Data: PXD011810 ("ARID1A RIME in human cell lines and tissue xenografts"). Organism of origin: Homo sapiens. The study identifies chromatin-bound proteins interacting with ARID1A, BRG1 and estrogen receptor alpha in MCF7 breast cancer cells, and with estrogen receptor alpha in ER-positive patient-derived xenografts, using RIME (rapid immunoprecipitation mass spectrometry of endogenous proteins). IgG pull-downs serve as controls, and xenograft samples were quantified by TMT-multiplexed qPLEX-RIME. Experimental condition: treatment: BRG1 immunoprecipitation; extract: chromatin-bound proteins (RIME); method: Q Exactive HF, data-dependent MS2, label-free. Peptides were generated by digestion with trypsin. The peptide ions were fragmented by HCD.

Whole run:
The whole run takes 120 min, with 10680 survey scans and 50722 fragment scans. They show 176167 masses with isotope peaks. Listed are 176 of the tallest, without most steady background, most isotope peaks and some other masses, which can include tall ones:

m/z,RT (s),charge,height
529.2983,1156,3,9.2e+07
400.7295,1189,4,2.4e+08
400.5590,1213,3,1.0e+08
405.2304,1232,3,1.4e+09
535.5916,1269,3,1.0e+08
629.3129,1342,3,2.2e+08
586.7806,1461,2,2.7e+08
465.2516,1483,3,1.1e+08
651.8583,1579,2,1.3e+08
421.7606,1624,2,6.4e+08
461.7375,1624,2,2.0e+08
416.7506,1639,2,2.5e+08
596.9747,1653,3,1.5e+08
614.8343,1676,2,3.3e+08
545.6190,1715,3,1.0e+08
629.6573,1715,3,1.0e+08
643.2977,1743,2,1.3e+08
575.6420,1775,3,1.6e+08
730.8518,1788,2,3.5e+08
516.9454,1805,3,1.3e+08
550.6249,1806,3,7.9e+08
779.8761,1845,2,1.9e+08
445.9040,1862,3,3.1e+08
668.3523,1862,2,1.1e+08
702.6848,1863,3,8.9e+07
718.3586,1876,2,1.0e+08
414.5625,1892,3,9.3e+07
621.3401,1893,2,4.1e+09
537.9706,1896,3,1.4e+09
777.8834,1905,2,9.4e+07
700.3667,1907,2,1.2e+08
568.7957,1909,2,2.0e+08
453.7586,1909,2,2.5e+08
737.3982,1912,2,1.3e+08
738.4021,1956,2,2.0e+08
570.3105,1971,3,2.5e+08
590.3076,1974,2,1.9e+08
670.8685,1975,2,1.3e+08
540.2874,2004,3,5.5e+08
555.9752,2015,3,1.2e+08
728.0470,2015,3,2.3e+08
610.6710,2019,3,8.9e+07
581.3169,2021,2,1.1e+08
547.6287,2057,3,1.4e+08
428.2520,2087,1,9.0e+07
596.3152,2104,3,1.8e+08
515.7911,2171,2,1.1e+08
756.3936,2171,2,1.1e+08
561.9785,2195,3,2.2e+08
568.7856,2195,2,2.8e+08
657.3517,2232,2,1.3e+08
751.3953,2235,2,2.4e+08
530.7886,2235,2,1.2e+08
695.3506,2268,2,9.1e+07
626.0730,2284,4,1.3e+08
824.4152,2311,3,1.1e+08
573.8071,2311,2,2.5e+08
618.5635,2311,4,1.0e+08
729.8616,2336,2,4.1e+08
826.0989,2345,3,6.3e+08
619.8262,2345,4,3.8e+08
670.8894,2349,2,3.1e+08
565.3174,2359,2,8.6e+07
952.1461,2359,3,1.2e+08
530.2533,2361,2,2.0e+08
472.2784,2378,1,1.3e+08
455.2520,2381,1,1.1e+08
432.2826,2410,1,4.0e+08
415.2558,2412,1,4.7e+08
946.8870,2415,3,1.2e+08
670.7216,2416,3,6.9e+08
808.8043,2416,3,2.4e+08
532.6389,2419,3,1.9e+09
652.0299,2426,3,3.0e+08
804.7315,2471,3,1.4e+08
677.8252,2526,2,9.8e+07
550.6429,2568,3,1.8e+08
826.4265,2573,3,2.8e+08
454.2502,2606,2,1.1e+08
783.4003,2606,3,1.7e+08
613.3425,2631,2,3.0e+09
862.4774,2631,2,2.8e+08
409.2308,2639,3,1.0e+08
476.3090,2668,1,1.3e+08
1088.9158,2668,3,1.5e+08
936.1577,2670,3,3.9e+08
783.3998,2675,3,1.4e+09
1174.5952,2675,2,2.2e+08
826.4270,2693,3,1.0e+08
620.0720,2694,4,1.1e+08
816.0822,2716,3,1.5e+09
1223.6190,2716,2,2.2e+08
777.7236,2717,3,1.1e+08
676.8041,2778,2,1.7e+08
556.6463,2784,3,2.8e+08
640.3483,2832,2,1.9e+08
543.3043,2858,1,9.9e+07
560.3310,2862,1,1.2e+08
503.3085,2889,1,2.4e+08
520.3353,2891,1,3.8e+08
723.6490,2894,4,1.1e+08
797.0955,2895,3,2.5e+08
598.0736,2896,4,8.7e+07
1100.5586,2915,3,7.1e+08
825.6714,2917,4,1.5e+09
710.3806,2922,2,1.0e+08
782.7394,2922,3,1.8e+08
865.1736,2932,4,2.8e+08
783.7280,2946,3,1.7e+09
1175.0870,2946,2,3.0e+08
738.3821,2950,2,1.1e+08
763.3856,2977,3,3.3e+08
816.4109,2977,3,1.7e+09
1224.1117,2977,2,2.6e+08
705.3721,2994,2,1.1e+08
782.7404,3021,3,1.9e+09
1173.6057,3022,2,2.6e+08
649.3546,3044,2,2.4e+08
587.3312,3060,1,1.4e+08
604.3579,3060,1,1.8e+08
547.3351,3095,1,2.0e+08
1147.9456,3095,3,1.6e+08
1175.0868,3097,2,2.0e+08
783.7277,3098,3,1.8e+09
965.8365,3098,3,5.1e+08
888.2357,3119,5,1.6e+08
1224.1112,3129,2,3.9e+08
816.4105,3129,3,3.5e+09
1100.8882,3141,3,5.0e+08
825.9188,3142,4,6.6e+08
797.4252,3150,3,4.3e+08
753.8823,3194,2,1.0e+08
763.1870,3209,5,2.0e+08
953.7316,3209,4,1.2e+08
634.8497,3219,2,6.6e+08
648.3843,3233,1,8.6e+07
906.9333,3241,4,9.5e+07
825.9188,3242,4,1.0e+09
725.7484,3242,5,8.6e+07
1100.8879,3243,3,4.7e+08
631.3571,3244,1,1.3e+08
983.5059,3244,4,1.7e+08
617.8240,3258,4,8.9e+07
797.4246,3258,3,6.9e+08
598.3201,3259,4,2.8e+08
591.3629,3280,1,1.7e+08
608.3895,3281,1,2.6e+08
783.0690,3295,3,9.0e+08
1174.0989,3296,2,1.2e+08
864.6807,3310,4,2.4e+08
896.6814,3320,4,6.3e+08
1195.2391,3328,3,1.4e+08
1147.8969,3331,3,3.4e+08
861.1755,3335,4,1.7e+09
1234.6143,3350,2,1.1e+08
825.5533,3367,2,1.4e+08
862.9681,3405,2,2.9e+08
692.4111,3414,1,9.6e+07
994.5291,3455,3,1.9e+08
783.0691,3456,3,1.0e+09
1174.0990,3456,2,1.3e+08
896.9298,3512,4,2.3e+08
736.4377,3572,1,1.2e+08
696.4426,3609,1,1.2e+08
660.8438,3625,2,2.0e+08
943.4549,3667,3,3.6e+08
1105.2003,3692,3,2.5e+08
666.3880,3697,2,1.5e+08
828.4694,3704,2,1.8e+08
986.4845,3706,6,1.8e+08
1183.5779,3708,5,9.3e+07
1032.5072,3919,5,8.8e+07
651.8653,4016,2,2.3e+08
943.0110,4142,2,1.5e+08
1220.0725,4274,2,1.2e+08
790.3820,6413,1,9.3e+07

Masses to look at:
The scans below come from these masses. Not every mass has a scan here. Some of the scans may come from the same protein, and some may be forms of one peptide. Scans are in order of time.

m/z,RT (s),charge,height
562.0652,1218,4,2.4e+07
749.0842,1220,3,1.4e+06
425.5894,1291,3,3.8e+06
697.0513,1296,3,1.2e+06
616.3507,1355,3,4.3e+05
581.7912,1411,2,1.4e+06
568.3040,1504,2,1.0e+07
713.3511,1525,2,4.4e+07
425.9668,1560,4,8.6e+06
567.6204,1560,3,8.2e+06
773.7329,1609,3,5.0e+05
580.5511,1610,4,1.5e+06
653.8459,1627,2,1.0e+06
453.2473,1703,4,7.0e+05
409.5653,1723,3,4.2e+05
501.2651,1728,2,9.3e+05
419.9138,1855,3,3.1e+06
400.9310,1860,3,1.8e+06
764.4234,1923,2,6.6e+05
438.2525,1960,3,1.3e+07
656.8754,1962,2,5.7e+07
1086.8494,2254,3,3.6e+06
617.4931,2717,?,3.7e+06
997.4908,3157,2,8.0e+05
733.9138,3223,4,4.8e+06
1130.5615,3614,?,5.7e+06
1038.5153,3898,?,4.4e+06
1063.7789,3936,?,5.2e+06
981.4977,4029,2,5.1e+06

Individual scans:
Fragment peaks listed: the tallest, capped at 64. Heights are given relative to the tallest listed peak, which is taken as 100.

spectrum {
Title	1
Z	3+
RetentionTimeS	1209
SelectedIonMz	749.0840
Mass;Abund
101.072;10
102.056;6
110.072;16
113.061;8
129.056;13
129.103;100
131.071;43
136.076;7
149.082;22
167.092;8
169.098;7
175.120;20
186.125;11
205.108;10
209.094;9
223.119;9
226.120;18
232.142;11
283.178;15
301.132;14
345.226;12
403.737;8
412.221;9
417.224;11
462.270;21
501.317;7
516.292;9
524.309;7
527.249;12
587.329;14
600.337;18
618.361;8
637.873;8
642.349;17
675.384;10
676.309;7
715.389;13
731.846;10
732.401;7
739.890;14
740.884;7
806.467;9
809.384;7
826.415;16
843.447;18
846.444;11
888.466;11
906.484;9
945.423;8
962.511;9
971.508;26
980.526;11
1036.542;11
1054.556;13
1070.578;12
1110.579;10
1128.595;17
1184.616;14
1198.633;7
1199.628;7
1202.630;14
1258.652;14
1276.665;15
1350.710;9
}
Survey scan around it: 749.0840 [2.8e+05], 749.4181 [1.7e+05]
Best match: KRPAPQQIQQVQQQAVQNR
Reliability: 99%
From: SWI/SNF-related matrix-associated actin-dependent regulator of chromatin subfamily D member 1 (SMARCD1, Q96GM5)
Fragment matches: {"immonium Q": 101.072, "y1": 175.120, "b7++": 403.737, "y3": 417.224, "y4": 516.292, "b9++": 524.309, "y5": 587.329, "b11++": 637.873, "y6": 715.389, "b7": 806.467, "y7-NH3": 826.415, "y7": 843.447, "y15-NH3++": 888.466, "y8": 971.508, "y9": 1070.578, "y10": 1198.633, "y10 M+1": 1199.628}

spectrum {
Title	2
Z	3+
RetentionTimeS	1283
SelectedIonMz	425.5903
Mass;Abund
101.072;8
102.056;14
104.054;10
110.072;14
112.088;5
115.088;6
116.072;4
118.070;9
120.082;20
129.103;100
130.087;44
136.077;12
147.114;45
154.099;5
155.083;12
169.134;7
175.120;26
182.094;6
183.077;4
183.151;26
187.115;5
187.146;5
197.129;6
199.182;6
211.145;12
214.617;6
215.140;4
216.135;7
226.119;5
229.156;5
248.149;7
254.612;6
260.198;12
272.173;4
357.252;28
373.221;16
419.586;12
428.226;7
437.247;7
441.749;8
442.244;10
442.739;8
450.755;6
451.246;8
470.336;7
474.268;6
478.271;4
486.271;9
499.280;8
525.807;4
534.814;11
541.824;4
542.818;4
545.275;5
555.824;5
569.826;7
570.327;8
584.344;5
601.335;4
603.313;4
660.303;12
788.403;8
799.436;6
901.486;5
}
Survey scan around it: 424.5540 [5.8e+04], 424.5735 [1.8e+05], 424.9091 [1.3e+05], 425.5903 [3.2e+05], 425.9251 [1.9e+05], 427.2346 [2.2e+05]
Best match: QASKFDKLPIK
Reliability: 90%
From: AT-rich interactive domain-containing protein 1B (ARID1B, Q8NFD5)
Fragment matches: {"a1": 101.072, "immonium F": 120.082, "y1-H2O": 129.103, "y1-NH3": 130.087, "y1": 147.114, "b2-H2O": 182.094, "b2-NH3": 183.077, "y2": 260.198, "y3": 357.252, "prec-H2O+++": 419.586, "b8-H2O++": 450.755, "b8-NH3++": 451.246, "y4": 470.336, "b9-H2O++": 499.280, "b5-NH3": 545.275, "b10-H2O++": 555.824, "b6-NH3": 660.303, "b7-NH3": 788.403, "b8-NH3": 901.486}

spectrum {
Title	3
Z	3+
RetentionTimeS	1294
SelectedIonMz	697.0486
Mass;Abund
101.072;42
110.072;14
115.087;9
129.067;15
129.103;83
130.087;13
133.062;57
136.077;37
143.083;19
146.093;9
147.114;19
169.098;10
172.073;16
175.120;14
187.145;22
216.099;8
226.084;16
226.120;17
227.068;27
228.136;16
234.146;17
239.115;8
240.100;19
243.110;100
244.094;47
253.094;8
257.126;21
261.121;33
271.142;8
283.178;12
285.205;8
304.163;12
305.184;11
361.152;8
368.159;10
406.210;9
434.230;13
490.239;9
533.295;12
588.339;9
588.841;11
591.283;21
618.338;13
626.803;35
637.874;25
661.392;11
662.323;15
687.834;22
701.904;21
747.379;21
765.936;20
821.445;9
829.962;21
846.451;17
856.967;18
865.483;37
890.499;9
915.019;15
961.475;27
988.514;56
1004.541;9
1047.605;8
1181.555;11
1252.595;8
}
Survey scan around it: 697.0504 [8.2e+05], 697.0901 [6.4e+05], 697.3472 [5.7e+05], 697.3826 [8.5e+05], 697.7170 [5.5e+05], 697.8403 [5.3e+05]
Best match: KRPAPQQIQQVQQQAVQN
Reliability: 99%
From: SWI/SNF-related matrix-associated actin-dependent regulator of chromatin subfamily D member 1 (SMARCD1, Q96GM5)
Fragment matches: {"immonium Q": 101.072, "y1": 133.062, "y2-H2O": 243.110, "y2-NH3": 244.094, "y2": 261.121, "b2": 285.205, "b10++": 588.339, "b10++ M+1": 588.841, "b11++": 637.874, "b12++": 701.904, "b13++": 765.936, "b14-NH3++": 821.445, "b14++": 829.962, "b15-NH3++": 856.967, "b15++": 865.483, "b16++": 915.019, "b9": 1047.605}

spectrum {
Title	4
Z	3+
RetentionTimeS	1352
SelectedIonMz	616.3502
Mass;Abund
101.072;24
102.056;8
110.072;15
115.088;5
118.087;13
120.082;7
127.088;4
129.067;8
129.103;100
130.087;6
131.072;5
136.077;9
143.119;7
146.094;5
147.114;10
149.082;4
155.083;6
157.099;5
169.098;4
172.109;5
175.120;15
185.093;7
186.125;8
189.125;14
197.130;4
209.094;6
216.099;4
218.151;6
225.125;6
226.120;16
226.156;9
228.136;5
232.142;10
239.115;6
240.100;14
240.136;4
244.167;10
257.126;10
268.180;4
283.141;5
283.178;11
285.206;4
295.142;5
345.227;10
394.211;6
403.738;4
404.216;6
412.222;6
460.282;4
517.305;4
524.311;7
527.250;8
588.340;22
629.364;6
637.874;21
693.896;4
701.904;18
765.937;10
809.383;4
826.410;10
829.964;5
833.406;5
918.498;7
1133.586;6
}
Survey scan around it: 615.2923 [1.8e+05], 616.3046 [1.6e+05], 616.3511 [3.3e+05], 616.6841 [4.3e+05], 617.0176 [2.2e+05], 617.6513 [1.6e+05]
Relative to scan 3, the neutral mass is about 242.10 Da lighter. The peaks in common include scan 3's b2, b10++, b11++, b12++, b13++ and b14++.
Best match: KRPAPQQIQQVQQQAV
Reliability: 99%
From: SWI/SNF-related matrix-associated actin-dependent regulator of chromatin subfamily D member 1 (SMARCD1, Q96GM5)
Fragment matches: {"immonium Q": 101.072, "y1": 118.087, "y2": 189.125, "b2-NH3": 268.180, "b2": 285.206, "int(PAPQ)": 394.211, "b7++": 403.738, "b8++": 460.282, "b9++": 524.311, "b10++": 588.340, "b11-NH3++": 629.364, "b11++": 637.874, "b12++": 701.904, "b13++": 765.937, "b14++": 829.964}

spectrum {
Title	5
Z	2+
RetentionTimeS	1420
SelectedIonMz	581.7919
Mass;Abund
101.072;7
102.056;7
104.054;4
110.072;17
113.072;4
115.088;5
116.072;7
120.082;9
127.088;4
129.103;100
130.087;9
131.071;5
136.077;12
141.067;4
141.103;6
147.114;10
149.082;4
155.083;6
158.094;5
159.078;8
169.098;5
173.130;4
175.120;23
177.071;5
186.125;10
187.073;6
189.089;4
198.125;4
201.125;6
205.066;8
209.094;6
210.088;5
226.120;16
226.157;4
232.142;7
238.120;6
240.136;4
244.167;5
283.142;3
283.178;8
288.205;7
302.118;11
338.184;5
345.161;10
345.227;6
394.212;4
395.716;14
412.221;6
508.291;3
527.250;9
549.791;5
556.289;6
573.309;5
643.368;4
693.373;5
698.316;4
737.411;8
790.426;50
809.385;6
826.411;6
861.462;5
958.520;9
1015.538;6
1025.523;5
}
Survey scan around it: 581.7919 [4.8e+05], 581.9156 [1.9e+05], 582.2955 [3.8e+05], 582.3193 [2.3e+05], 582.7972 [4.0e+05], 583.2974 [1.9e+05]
Best match: M(ox)GPAPGQGLYR
Reliability: 99%
From: SWI/SNF-related matrix-associated actin-dependent regulator of chromatin subfamily D member 1 (SMARCD1, Q96GM5)
Fragment matches: {"immonium Q": 101.072, "immonium M": 104.054, "immonium Y": 136.077, "b2-CH4SO": 141.067, "y1-NH3": 158.094, "y1": 175.120, "a2": 177.071, "b2": 205.066, "int(GPA)": 226.120, "b3-CH4SO": 238.120, "int(PGQ)": 283.142, "b3": 302.118, "y2": 338.184, "y7++": 395.716, "y4": 508.291, "prec-CH4SO++": 549.791, "y6": 693.373, "y7": 790.426, "y8": 861.462, "y9": 958.520, "y10": 1015.538}

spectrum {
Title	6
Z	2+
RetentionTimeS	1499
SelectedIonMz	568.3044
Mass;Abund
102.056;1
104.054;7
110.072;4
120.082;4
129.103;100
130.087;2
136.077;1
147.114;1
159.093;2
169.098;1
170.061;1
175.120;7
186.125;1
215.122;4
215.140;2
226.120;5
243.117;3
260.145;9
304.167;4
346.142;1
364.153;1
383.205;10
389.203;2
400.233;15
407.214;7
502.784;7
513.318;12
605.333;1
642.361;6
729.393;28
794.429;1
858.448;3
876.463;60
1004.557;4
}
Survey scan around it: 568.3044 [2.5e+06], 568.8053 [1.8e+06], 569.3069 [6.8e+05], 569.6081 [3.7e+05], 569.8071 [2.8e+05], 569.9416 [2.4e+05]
Best match: MKFSEIPQR
Reliability: 99%
From: SWI/SNF-related matrix-associated actin-dependent regulator of chromatin subfamily D member 1 (SMARCD1, Q96GM5)
Fragment matches: {"immonium E": 102.056, "immonium M": 104.054, "immonium F": 120.082, "y1": 175.120, "int(PQ)": 226.120, "b2-NH3": 243.117, "b2": 260.145, "int(FSE-H2O)": 346.142, "int(FSE)": 364.153, "y3-NH3": 383.205, "b3-H2O": 389.203, "y3": 400.233, "b3": 407.214, "y8++": 502.784, "y4": 513.318, "y5": 642.361, "y6": 729.393, "y7-H2O": 858.448, "y7": 876.463, "y8": 1004.557}

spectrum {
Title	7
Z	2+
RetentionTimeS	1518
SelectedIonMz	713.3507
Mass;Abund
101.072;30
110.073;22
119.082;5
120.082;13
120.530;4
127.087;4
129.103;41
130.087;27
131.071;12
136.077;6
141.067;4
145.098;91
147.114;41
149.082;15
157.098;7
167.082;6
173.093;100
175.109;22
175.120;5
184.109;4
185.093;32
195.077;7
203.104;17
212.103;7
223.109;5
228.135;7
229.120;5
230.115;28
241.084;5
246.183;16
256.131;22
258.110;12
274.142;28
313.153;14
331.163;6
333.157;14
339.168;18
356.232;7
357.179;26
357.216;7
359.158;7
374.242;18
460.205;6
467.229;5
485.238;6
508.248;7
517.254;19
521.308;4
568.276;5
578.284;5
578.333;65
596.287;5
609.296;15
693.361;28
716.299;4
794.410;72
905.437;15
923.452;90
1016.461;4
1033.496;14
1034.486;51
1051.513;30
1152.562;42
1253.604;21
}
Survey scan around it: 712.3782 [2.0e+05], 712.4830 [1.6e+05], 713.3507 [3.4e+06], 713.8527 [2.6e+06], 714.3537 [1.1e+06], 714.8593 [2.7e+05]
Best match: TATTQETDGFQVK
Reliability: 99%
From: SWI/SNF-related matrix-associated actin-dependent regulator of chromatin subfamily D member 1 (SMARCD1, Q96GM5)
Fragment matches: {"immonium Q": 101.072, "immonium F": 120.082, "y1-H2O": 129.103, "y1-NH3": 130.087, "a2": 145.098, "y1": 147.114, "b2": 173.093, "int(TT-CO)": 175.109, "int(TT-H2O)": 185.093, "int(TT)": 203.104, "int(TQ-H2O)": 212.103, "int(QV)": 228.135, "int(TQ)": 230.115, "y2": 246.183, "b3-H2O": 256.131, "int(QE)": 258.110, "b3": 274.142, "int(TTQ-H2O)": 313.153, "int(TTQ)": 331.163, "int(GFQ)": 333.157, "y3-H2O": 356.232, "b4-H2O": 357.179, "y3-NH3": 357.216, "int(TQE)": 359.158, "y3": 374.242, "int(TTQE)": 460.205, "b5-H2O": 485.238, "y9-H2O++": 517.254, "y4": 521.308, "y10-NH3++": 568.276, "y5": 578.333, "y6": 693.361, "y7": 794.410, "y8-H2O": 905.437, "y8": 923.452, "y9-H2O": 1033.496, "y9-NH3": 1034.486, "y9": 1051.513, "y10": 1152.562, "y11": 1253.604}

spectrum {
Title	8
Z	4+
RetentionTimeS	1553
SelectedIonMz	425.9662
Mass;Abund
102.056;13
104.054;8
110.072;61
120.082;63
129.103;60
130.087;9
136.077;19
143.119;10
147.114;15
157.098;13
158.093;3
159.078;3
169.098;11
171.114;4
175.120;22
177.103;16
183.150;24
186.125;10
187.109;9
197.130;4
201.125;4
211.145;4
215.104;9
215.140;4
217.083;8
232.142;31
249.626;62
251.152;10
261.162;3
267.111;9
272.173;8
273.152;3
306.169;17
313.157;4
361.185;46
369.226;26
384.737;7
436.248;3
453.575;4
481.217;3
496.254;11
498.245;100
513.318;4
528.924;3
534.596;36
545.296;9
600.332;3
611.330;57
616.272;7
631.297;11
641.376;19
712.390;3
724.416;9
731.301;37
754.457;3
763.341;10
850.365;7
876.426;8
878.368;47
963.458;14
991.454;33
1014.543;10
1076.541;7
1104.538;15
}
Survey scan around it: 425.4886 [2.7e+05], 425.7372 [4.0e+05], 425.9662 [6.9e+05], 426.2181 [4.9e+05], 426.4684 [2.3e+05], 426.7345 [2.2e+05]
Best match: VDENRSEFLLHEGR
Reliability: 99%
From: AT-rich interactive domain-containing protein 1B (ARID1B, Q8NFD5)
Fragment matches: {"immonium E": 102.056, "immonium H": 110.072, "immonium F": 120.082, "y1-NH3": 158.093, "y1": 175.120, "a2": 187.109, "b2": 215.104, "int(SE)": 217.083, "y2": 232.142, "y4++": 249.626, "int(LH)": 251.152, "int(FL)": 261.162, "int(HE)": 267.111, "y5++": 306.169, "y3": 361.185, "y7++": 436.248, "y4-NH3": 481.217, "y12+++": 496.254, "y4": 498.245, "y13+++": 534.596, "y5": 611.330, "y6": 724.416}

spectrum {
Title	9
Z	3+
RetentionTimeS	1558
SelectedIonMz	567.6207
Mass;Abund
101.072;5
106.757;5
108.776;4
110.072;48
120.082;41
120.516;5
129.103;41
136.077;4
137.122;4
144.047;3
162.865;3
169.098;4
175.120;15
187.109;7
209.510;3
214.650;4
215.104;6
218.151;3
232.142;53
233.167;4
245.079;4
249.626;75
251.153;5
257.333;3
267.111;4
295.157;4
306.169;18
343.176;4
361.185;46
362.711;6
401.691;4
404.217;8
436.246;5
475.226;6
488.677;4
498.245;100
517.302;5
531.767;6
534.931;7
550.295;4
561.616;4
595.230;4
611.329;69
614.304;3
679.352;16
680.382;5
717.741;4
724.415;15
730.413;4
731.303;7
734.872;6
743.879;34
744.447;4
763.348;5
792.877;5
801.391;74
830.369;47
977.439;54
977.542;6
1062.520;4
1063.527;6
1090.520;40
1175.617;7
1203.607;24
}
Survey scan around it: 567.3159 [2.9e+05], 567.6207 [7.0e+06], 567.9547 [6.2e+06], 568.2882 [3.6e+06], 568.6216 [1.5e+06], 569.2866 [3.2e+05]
The same neutral mass as scan 8, in a different charge state and at about the same time. Shared peaks include scan 8's y2, y3, y4, y4++, y5, y5++, y6 and y7++.
Best match: VDENRSEFLLHEGR
Reliability: 99%
From: AT-rich interactive domain-containing protein 1B (ARID1B, Q8NFD5)
Fragment matches: {"immonium H": 110.072, "immonium F": 120.082, "y1": 175.120, "a2": 187.109, "b2": 215.104, "y2": 232.142, "int(DE)": 245.079, "y4++": 249.626, "int(LH)": 251.153, "int(HE)": 267.111, "y5++": 306.169, "y3-H2O": 343.176, "y3": 361.185, "y6++": 362.711, "y7++": 436.246, "y4": 498.245, "prec-H2O+++": 561.616, "y5": 611.329, "y11++": 679.352, "y6": 724.415, "y12-H2O++": 734.872, "y12++": 743.879, "y13-NH3++": 792.877, "y13++": 801.391, "b7": 830.369, "b8": 977.439, "b9": 1090.520, "a10": 1175.617, "b10": 1203.607}

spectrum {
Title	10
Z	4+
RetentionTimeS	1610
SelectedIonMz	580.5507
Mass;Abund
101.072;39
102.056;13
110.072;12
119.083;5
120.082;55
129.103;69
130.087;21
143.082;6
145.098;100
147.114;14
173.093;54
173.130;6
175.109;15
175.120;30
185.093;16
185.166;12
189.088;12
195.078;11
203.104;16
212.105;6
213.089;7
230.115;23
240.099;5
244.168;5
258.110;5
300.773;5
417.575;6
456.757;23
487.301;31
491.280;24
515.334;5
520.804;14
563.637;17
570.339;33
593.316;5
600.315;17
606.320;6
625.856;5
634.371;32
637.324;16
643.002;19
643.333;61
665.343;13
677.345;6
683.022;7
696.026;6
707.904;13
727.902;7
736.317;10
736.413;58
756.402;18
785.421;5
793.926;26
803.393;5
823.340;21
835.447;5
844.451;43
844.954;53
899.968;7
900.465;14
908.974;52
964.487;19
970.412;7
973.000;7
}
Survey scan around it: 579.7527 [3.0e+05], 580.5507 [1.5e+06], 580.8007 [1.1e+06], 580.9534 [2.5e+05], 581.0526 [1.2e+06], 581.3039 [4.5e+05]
Best match: TATTQETDGFQVKRPGDVNVR
Reliability: 99%
From: SWI/SNF-related matrix-associated actin-dependent regulator of chromatin subfamily D member 1 (SMARCD1, Q96GM5)
Fragment matches: {"immonium Q": 101.072, "immonium E": 102.056, "immonium F": 120.082, "a2": 145.098, "b2": 173.093, "int(TT-CO)": 175.109, "y1": 175.120, "int(TT-H2O)": 185.093, "int(TT)": 203.104, "int(TQ-H2O)": 212.105, "int(TQ)": 230.115, "int(QE-H2O)": 240.099, "int(QE)": 258.110, "y8++": 456.757, "y4": 487.301, "y13+++": 491.280, "y9++": 520.804, "y10++": 570.339, "y16+++": 606.320, "y11-NH3++": 625.856, "y11++": 634.371, "y12++": 707.904, "y13-NH3++": 727.902, "y13++": 736.413, "y7": 756.402, "y14-NH3++": 785.421, "y14++": 793.926, "y15-H2O++": 835.447, "y15++": 844.451, "y15++ M+1": 844.954, "y16-H2O++": 899.968, "y16-NH3++": 900.465, "y16++": 908.974, "y17-NH3++": 964.487, "y17++": 973.000}

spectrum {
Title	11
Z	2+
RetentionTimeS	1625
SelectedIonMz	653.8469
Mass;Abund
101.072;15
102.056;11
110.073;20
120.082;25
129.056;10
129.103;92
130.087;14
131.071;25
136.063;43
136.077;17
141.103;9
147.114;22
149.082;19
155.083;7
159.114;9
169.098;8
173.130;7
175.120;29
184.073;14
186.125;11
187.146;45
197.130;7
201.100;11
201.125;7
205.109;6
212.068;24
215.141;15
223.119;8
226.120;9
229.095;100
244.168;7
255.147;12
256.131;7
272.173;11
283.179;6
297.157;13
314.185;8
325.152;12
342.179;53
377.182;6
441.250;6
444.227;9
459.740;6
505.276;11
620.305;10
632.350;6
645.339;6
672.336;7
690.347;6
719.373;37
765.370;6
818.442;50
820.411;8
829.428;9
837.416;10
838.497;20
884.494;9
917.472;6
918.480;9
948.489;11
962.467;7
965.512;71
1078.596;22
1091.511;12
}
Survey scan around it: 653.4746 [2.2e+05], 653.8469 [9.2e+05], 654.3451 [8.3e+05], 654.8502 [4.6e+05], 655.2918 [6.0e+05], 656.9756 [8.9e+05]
Best match: NNLFVVDRSDK
Reliability: 99%
From: AT-rich interactive domain-containing protein 1B (ARID1B, Q8NFD5)
Fragment matches: {"immonium F": 120.082, "y1-H2O": 129.103, "y1-NH3": 130.087, "y1": 147.114, "a2": 201.100, "b2-NH3": 212.068, "b2": 229.095, "a3": 314.185, "b3-NH3": 325.152, "b3": 342.179, "y4": 505.276, "y5": 620.305, "prec-NH3++": 645.339, "y6": 719.373, "y7": 818.442, "y8-NH3": 948.489, "y8": 965.512, "y9": 1078.596}

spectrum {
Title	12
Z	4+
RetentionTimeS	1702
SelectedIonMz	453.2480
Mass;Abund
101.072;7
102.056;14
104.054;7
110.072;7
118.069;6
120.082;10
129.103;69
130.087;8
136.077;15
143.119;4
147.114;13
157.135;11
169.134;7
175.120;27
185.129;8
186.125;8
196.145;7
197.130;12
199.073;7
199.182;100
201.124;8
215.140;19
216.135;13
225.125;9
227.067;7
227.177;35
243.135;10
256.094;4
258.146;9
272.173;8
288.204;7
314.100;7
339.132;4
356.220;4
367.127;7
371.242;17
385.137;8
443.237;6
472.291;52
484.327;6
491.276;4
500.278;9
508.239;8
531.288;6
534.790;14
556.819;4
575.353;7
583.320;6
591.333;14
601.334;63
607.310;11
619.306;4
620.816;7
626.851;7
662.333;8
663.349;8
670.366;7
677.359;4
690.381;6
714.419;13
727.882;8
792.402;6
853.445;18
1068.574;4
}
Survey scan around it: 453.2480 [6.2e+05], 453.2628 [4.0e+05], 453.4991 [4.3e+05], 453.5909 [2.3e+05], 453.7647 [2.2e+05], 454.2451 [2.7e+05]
Best match: LLEDSALSKYDATKQK
Reliability: 99%
From: SWI/SNF-related matrix-associated actin-dependent regulator of chromatin subfamily D member 1 (SMARCD1, Q96GM5)
Fragment matches: {"immonium Q": 101.072, "immonium E": 102.056, "y1-H2O": 129.103, "y1-NH3": 130.087, "immonium Y": 136.077, "y1": 147.114, "a2": 199.182, "b2": 227.177, "y2-NH3": 258.146, "b3": 356.220, "y8++": 491.276, "y9++": 534.790, "y5": 575.353, "y10++": 591.333, "y11++": 626.851, "y12++": 670.366, "y6": 690.381, "y13++": 727.882, "y14++": 792.402, "y7": 853.445, "y9": 1068.574}

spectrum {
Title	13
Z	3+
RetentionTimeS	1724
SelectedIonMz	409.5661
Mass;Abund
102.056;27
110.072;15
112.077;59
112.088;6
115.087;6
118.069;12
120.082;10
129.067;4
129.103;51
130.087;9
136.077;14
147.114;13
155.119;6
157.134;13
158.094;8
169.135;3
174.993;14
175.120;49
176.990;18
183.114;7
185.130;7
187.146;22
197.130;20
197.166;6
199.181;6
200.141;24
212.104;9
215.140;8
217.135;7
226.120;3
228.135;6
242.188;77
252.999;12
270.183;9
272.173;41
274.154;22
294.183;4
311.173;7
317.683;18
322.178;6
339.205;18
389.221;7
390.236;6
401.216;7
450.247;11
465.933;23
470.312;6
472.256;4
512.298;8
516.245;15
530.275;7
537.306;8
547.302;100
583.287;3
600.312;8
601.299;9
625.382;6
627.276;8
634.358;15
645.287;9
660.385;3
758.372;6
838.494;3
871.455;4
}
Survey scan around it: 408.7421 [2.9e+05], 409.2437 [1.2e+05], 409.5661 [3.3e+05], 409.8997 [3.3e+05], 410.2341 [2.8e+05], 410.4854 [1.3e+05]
Best match: NIKLLEDEPR
Reliability: 99%
From: AT-rich interactive domain-containing protein 1B (ARID1B, Q8NFD5)
Fragment matches: {"immonium E": 102.056, "immonium R-NH3": 112.088, "y1-NH3": 158.094, "y1": 175.120, "a2": 200.141, "b2": 228.135, "y2": 272.173, "b3-NH3": 339.205, "y3": 401.216, "y4": 516.245, "y5-H2O": 627.276, "y5": 645.287, "y6": 758.372, "y7": 871.455}

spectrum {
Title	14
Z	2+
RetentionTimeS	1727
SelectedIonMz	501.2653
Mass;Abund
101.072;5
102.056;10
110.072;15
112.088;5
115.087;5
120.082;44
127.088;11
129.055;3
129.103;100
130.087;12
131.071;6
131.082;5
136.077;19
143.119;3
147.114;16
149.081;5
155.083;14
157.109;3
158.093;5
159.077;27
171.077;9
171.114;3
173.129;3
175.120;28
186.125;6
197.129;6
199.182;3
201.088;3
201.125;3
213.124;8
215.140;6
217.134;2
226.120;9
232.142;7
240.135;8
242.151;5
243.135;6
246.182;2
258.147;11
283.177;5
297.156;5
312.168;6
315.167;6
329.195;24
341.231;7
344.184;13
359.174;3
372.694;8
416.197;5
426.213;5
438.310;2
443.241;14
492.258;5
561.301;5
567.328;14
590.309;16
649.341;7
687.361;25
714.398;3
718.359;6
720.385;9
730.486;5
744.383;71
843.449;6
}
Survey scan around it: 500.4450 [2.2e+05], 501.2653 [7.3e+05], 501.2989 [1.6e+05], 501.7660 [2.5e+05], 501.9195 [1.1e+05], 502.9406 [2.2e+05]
Best match: TGVGPFNPGR
Reliability: 99%
From: Zinc finger MYM-type protein 2 (ZMYM2, Q9UBW7)
Fragment matches: {"immonium R-NH3": 112.088, "immonium F": 120.082, "int(GP-CO)": 127.088, "a2": 131.082, "int(GP)": 155.083, "y1-H2O": 157.109, "y1-NH3": 158.093, "b2": 159.077, "y1": 175.120, "y2": 232.142, "b3-H2O": 240.135, "b3": 258.147, "b4-H2O": 297.156, "y3-NH3": 312.168, "b4": 315.167, "y3": 329.195, "y6++": 344.184, "int(PFN)": 359.174, "y7++": 372.694, "int(GPFN)": 416.197, "y4-NH3": 426.213, "y4": 443.241, "prec-H2O++": 492.258, "y5": 590.309, "y6": 687.361, "y7": 744.383, "y8": 843.449}

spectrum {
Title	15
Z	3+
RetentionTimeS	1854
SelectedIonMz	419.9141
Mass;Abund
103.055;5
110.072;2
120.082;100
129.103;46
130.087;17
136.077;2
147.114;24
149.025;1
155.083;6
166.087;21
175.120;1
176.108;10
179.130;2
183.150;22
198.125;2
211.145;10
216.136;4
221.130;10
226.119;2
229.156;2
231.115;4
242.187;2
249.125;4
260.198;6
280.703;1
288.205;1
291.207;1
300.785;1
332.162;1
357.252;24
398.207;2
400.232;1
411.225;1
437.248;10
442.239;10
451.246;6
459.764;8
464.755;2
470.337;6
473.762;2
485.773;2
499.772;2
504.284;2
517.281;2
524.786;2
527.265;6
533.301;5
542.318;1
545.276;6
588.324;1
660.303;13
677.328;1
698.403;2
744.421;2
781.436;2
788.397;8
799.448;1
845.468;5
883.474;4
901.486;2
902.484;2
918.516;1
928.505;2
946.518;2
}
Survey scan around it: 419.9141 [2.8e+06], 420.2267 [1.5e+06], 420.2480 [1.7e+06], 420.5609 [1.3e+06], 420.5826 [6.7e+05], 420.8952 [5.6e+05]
Against scan 2, the neutral mass is about 17.03 Da lighter. Recurring here: that scan's y1, y2, y3 and y4.
Best match: (pyro)-QASKFDKLPIK
Reliability: 99%
From: AT-rich interactive domain-containing protein 1B (ARID1B, Q8NFD5)
Fragment matches: {"immonium F": 120.082, "y1-H2O": 129.103, "y1-NH3": 130.087, "y1": 147.114, "a2": 155.083, "y3++": 179.130, "int(LP-CO)": 183.150, "int(SK-H2O)": 198.125, "int(LP)": 211.145, "int(SK)": 216.136, "y2-H2O": 242.187, "y2": 260.198, "y5-NH3++": 291.207, "y3": 357.252, "b4": 398.207, "b8-H2O++": 442.239, "b8++": 451.246, "y4": 470.337, "b9++": 499.772, "int(FDKL)": 504.284, "a5": 517.281, "b5-H2O": 527.265, "b5": 545.276, "b6": 660.303, "b7": 788.397, "b8-H2O": 883.474, "b8": 901.486, "b8 M+1": 902.484}

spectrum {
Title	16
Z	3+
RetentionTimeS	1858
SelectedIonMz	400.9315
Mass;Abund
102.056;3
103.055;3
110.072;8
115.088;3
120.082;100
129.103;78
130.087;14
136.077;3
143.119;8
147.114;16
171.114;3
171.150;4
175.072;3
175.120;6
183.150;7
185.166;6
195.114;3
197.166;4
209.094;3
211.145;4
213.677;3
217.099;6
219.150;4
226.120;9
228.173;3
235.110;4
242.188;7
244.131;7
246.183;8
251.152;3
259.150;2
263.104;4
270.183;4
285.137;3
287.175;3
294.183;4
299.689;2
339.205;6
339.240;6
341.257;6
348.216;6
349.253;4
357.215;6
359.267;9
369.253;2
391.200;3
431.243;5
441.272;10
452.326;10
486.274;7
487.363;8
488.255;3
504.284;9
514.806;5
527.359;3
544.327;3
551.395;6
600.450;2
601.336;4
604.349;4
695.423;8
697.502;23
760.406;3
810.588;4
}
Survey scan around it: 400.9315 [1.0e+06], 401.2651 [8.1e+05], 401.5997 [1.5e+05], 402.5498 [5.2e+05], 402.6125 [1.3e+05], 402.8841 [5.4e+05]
Best match: FDKLPIKIVK
Reliability: 99%
From: AT-rich interactive domain-containing protein 1B (ARID1B, Q8NFD5)
Fragment matches: {"immonium F": 120.082, "y1-H2O": 129.103, "y1-NH3": 130.087, "y1": 147.114, "int(LP-CO)": 183.150, "int(LP)": 211.145, "y2-H2O": 228.173, "a2": 235.110, "int(KL)": 242.188, "b4-NH3++": 244.131, "y2": 246.183, "b2": 263.104, "int(KLP)": 339.240, "y3-H2O": 341.257, "y6++": 349.253, "int(DKL)": 357.215, "y3": 359.267, "b3": 391.200, "int(KLPI)": 452.326, "b4-H2O": 486.274, "y4": 487.363, "b4": 504.284, "y9++": 527.359, "int(PIKIV)": 551.395, "y5": 600.450, "b5": 601.336, "y6": 697.502, "y7": 810.588}

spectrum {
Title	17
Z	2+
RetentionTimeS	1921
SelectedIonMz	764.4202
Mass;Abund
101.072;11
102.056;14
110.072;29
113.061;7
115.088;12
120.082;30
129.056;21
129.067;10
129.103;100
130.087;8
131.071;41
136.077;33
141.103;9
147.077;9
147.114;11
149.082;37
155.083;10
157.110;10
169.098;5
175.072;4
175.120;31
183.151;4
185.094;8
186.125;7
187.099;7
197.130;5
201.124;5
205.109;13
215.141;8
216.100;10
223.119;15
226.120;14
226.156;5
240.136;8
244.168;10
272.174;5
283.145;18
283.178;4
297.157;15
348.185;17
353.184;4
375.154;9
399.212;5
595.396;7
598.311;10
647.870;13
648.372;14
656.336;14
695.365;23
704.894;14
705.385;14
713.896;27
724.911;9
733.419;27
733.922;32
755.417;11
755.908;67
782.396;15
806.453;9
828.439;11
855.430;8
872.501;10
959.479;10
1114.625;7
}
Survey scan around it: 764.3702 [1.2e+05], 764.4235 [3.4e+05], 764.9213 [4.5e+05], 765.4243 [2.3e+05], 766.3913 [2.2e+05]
Best match: RQELEQALGIRNT
Reliability: 90%
From: SWI/SNF-related matrix-associated actin-dependent regulator of chromatin subfamily D member 1 (SMARCD1, Q96GM5)
Fragment matches: {"immonium Q": 101.072, "y1-H2O": 102.056, "y2-H2O": 216.100, "b11++": 647.870, "b11++ M+1": 648.372, "b5": 656.336, "b12++": 704.894, "prec-H2O++": 755.417, "prec-NH3++": 755.908, "b7": 855.430, "y8": 872.501, "y10": 1114.625}

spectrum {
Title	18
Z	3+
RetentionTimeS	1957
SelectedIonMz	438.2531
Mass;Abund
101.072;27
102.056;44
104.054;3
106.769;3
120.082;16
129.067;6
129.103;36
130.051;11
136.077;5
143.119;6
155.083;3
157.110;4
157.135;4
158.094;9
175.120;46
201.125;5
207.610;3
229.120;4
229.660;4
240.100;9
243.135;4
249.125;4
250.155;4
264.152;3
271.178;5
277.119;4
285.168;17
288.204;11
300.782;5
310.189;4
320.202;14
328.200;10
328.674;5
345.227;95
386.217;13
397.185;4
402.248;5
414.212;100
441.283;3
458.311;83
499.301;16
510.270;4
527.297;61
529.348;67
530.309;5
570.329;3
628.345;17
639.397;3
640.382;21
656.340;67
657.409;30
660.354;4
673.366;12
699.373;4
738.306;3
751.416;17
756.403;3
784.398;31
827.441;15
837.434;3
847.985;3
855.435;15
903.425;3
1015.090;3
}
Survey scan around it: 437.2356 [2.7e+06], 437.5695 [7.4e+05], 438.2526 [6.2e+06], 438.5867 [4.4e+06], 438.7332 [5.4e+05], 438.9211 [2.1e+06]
Relative to scan 17, the neutral mass is about 215.09 Da lighter. The peaks in common include scan 17's b5 and b7. Shifted by that mass: scan 17's y8 to 657.409 (y6 here).
Best match: RQELEQALGIR
Reliability: 99%
From: SWI/SNF-related matrix-associated actin-dependent regulator of chromatin subfamily D member 1 (SMARCD1, Q96GM5)
Fragment matches: {"immonium Q": 101.072, "immonium E": 102.056, "y1-H2O": 157.110, "y1-NH3": 158.094, "y1": 175.120, "b3++": 207.610, "y4++": 229.660, "int(EL)": 243.135, "b4++": 264.152, "y2-NH3": 271.178, "b2": 285.168, "y2": 288.204, "y3-NH3": 328.200, "b5++": 328.674, "y3": 345.227, "a3": 386.217, "b3-NH3": 397.185, "b3": 414.212, "y4-NH3": 441.283, "y4": 458.311, "a4": 499.301, "b4-NH3": 510.270, "b4": 527.297, "y5": 529.348, "a5": 628.345, "y6-NH3": 640.382, "b5": 656.340, "y6": 657.409, "a6": 756.403, "b6": 784.398, "a7": 827.441, "b7-H2O": 837.434, "b7": 855.435}

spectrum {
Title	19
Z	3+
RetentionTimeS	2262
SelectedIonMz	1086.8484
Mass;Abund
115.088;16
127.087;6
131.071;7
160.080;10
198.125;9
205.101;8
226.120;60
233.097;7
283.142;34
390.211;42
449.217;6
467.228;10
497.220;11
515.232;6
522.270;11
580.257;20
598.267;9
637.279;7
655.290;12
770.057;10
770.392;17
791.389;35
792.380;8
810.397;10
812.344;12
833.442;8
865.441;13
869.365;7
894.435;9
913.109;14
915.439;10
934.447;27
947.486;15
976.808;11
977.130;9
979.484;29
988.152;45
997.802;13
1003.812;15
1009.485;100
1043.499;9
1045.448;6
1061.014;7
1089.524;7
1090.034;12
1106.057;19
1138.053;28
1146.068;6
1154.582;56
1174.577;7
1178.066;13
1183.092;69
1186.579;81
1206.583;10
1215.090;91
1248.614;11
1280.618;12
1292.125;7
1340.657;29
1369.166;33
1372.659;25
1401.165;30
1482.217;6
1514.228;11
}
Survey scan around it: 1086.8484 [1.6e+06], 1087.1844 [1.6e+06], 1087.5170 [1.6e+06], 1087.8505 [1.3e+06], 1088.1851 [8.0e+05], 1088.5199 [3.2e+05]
Best match: MTPQGPSMGPPGYGGNPSVR(me2)PGLAQSGM(ox)DQSR
Reliability: 30%
From: SWI/SNF-related matrix-associated actin-dependent regulator of chromatin subfamily D member 1 (SMARCD1, Q96GM5), if the peptide is right
Fragment matches: {"a2": 205.101, "b2": 233.097, "int(PQG)": 283.142, "y3": 390.211, "int(PQGPS)": 467.228, "b5-H2O": 497.220, "b5": 515.232, "int(PQGPSM)": 598.267, "b8-H2O": 812.344, "y16-CH4SO++": 833.442, "y16++": 865.441, "b9-H2O": 869.365, "y19-CH4SO++": 947.486, "y29+++": 977.130, "y19++": 979.484, "y30+++": 1009.485, "y20++": 1061.014, "y21++": 1089.524, "y21++ M+1": 1090.034, "y22-CH4SO++": 1106.057, "y22++": 1138.053, "y23-CH4SO++": 1154.582, "y23-NH3++": 1178.066, "y24-CH4SO++": 1183.092, "y23++": 1186.579, "y24-NH3++": 1206.583, "y24++": 1215.090, "y25-CH4SO++": 1248.614, "y25++": 1280.618, "y27-CH4SO++": 1340.657, "y28-CH4SO++": 1369.166, "y27++": 1372.659, "y28++": 1401.165}

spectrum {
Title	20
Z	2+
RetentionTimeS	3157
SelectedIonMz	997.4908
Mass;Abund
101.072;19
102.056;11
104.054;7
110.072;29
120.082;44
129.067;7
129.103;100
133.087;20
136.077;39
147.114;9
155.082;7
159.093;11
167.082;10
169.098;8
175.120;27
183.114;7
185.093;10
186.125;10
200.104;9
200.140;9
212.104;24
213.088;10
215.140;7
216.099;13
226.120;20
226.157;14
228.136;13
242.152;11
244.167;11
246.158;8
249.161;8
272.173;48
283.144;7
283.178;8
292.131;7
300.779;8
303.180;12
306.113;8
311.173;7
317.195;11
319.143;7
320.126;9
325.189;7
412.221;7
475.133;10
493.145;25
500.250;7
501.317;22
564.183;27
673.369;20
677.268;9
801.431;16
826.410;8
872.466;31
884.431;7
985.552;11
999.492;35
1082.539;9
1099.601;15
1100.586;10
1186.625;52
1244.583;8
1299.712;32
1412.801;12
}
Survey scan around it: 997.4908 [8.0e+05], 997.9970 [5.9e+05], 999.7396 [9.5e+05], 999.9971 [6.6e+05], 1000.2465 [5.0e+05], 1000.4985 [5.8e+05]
Best match: EM(ox)SM(ox)ALLSNLAQGDALAAR
Reliability: 99%
From: AT-rich interactive domain-containing protein 1B (ARID1B, Q8NFD5)
Fragment matches: {"immonium Q": 101.072, "a1": 102.056, "immonium M": 104.054, "y1": 175.120, "b2-CH4SO": 213.088, "y2": 246.158, "int(SM(ox)A)": 306.113, "y3": 317.195, "b4-H2O": 493.145, "y5": 501.317, "b5-H2O": 564.183, "y7": 673.369, "b6-H2O": 677.268, "y8": 801.431, "y9": 872.466, "y10": 985.552, "y11": 1099.601, "y12": 1186.625, "y13": 1299.712, "y14": 1412.801}

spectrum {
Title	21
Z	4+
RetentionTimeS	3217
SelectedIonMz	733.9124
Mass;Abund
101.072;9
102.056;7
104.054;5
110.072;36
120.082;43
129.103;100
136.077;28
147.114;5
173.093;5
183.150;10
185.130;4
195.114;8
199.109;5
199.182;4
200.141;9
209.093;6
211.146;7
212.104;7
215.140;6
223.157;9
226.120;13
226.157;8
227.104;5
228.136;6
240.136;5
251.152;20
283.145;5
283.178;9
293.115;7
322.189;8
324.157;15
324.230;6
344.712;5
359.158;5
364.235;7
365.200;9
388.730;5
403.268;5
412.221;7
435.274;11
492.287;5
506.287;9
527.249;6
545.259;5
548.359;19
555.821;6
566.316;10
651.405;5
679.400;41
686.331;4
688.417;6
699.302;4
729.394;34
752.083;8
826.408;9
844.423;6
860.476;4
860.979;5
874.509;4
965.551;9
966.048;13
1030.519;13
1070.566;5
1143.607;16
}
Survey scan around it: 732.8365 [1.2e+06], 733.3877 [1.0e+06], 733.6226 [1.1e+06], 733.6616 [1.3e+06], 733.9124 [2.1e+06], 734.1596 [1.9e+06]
Best match: LHALLMPPEPIIINHVISVDPNDQKK selected as M+1
Reliability: 75%
Alternatives: LHALLMPPEPIIIN(deam)HVISVDPNDQKK, 10%
From: SWI/SNF-related matrix-associated actin-dependent regulator of chromatin subfamily D member 1 (SMARCD1, Q96GM5)
Fragment matches for the first candidate: {"immonium Q": 101.072, "immonium E": 102.056, "immonium M": 104.054, "immonium H": 110.072, "y1-H2O": 129.103, "y1": 147.114, "a2": 223.157, "b2": 251.152, "b3": 322.189, "int(PPE)": 324.157, "int(PII)": 324.230, "y6++": 365.200, "b7++": 388.730, "y3": 403.268, "b4": 435.274, "b5": 548.359, "a6": 651.405, "b6": 679.400, "int(PIIINH)": 688.417, "y6": 729.394, "y7-H2O": 826.408, "y7": 844.423, "y15++": 860.476, "y15++ M+1": 860.979, "y17++": 965.551, "y17++ M+1": 966.048, "y9": 1030.519, "y10": 1143.607}

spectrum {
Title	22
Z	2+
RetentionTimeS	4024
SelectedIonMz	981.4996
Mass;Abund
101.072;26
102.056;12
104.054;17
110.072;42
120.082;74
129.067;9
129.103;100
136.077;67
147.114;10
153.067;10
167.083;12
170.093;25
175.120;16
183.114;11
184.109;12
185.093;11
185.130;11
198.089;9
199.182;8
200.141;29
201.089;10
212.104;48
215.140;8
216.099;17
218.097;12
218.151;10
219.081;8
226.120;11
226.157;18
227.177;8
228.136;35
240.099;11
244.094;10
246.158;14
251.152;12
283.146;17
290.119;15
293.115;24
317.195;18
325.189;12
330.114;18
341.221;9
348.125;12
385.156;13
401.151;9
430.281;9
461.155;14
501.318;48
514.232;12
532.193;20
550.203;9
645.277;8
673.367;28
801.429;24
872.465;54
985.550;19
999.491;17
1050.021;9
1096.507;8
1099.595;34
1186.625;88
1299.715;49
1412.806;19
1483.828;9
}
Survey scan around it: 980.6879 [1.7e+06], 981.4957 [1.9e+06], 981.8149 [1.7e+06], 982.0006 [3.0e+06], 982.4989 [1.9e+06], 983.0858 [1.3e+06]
Compared with scan 20, this peptide measures about 31.98 Da lighter. Recurring here: scan 20's y7, y8, y9, y10, y11, y12, y13 and y14.
Best match: EMSMALLSNLAQGDALAAR
Reliability: 99%
From: AT-rich interactive domain-containing protein 1B (ARID1B, Q8NFD5)
Fragment matches: {"immonium Q": 101.072, "a1": 102.056, "immonium M": 104.054, "y1": 175.120, "int(GDA)": 244.094, "y2": 246.158, "int(SMA)": 290.119, "y3": 317.195, "b3-H2O": 330.114, "b3": 348.125, "y4": 430.281, "b4-H2O": 461.155, "y5": 501.318, "b5-H2O": 532.193, "b5": 550.203, "b6-H2O": 645.277, "y7": 673.367, "y8": 801.429, "y9": 872.465, "y10": 985.550, "y11": 1099.595, "y12": 1186.625, "y13": 1299.715, "y14": 1412.806, "y15": 1483.828}

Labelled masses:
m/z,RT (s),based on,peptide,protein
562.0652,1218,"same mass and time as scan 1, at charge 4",KRPAPQQIQQVQQQAVQNR,SMARCD1
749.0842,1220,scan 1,KRPAPQQIQQVQQQAVQNR,SMARCD1
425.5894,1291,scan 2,QASKFDKLPIK,ARID1B
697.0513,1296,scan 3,KRPAPQQIQQVQQQAVQN,SMARCD1
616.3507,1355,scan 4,KRPAPQQIQQVQQQAV,SMARCD1
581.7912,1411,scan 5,M(ox)GPAPGQGLYR,SMARCD1
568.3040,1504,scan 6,MKFSEIPQR,SMARCD1
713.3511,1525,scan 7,TATTQETDGFQVK,SMARCD1
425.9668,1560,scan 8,VDENRSEFLLHEGR,ARID1B
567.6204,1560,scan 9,VDENRSEFLLHEGR,ARID1B
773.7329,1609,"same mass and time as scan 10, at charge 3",TATTQETDGFQVKRPGDVNVR,SMARCD1
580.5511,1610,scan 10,TATTQETDGFQVKRPGDVNVR,SMARCD1
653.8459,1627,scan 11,NNLFVVDRSDK,ARID1B
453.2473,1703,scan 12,LLEDSALSKYDATKQK,SMARCD1
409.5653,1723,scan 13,NIKLLEDEPR,ARID1B
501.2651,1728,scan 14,TGVGPFNPGR,ZMYM2
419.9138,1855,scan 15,(pyro)-QASKFDKLPIK,ARID1B
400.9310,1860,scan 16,FDKLPIKIVK,ARID1B
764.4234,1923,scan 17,RQELEQALGIRNT,SMARCD1
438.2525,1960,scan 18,RQELEQALGIR,SMARCD1
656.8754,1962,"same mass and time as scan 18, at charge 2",RQELEQALGIR,SMARCD1
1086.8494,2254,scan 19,MTPQGPSMGPPGYGGNPSVR(me2)PGLAQSGM(ox)DQSR (only a guess),"SMARCD1, if the peptide is right"
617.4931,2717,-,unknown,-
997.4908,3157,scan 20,EM(ox)SM(ox)ALLSNLAQGDALAAR,ARID1B
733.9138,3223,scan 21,LHALLMPPEPIIINHVISVDPNDQKK selected as M+1 (uncertain),SMARCD1
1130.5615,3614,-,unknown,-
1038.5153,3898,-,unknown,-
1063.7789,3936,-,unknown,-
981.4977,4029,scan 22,EMSMALLSNLAQGDALAAR,ARID1B

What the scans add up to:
- Scans 1, 3, 4, 5, 6, 7, 10, 12, 17, 18 and 21: 11 peptides of SWI/SNF-related matrix-associated actin-dependent regulator of chromatin subfamily D member 1 (SMARCD1, Q96GM5). These scans cover residues 40-50, 101-119, 215-230, 261-281, 352-386 and 503-515 of its 515 residues. Scan 19 may belong here too.
- Scans 2, 8, 9, 11, 13, 15, 16, 20 and 22: 6 peptides of AT-rich interactive domain-containing protein 1B (ARID1B, Q8NFD5). These scans cover residues 1850-1863, 1865-1875, 1985-1994, 2199-2217 and 2278-2291 of its 2319 residues.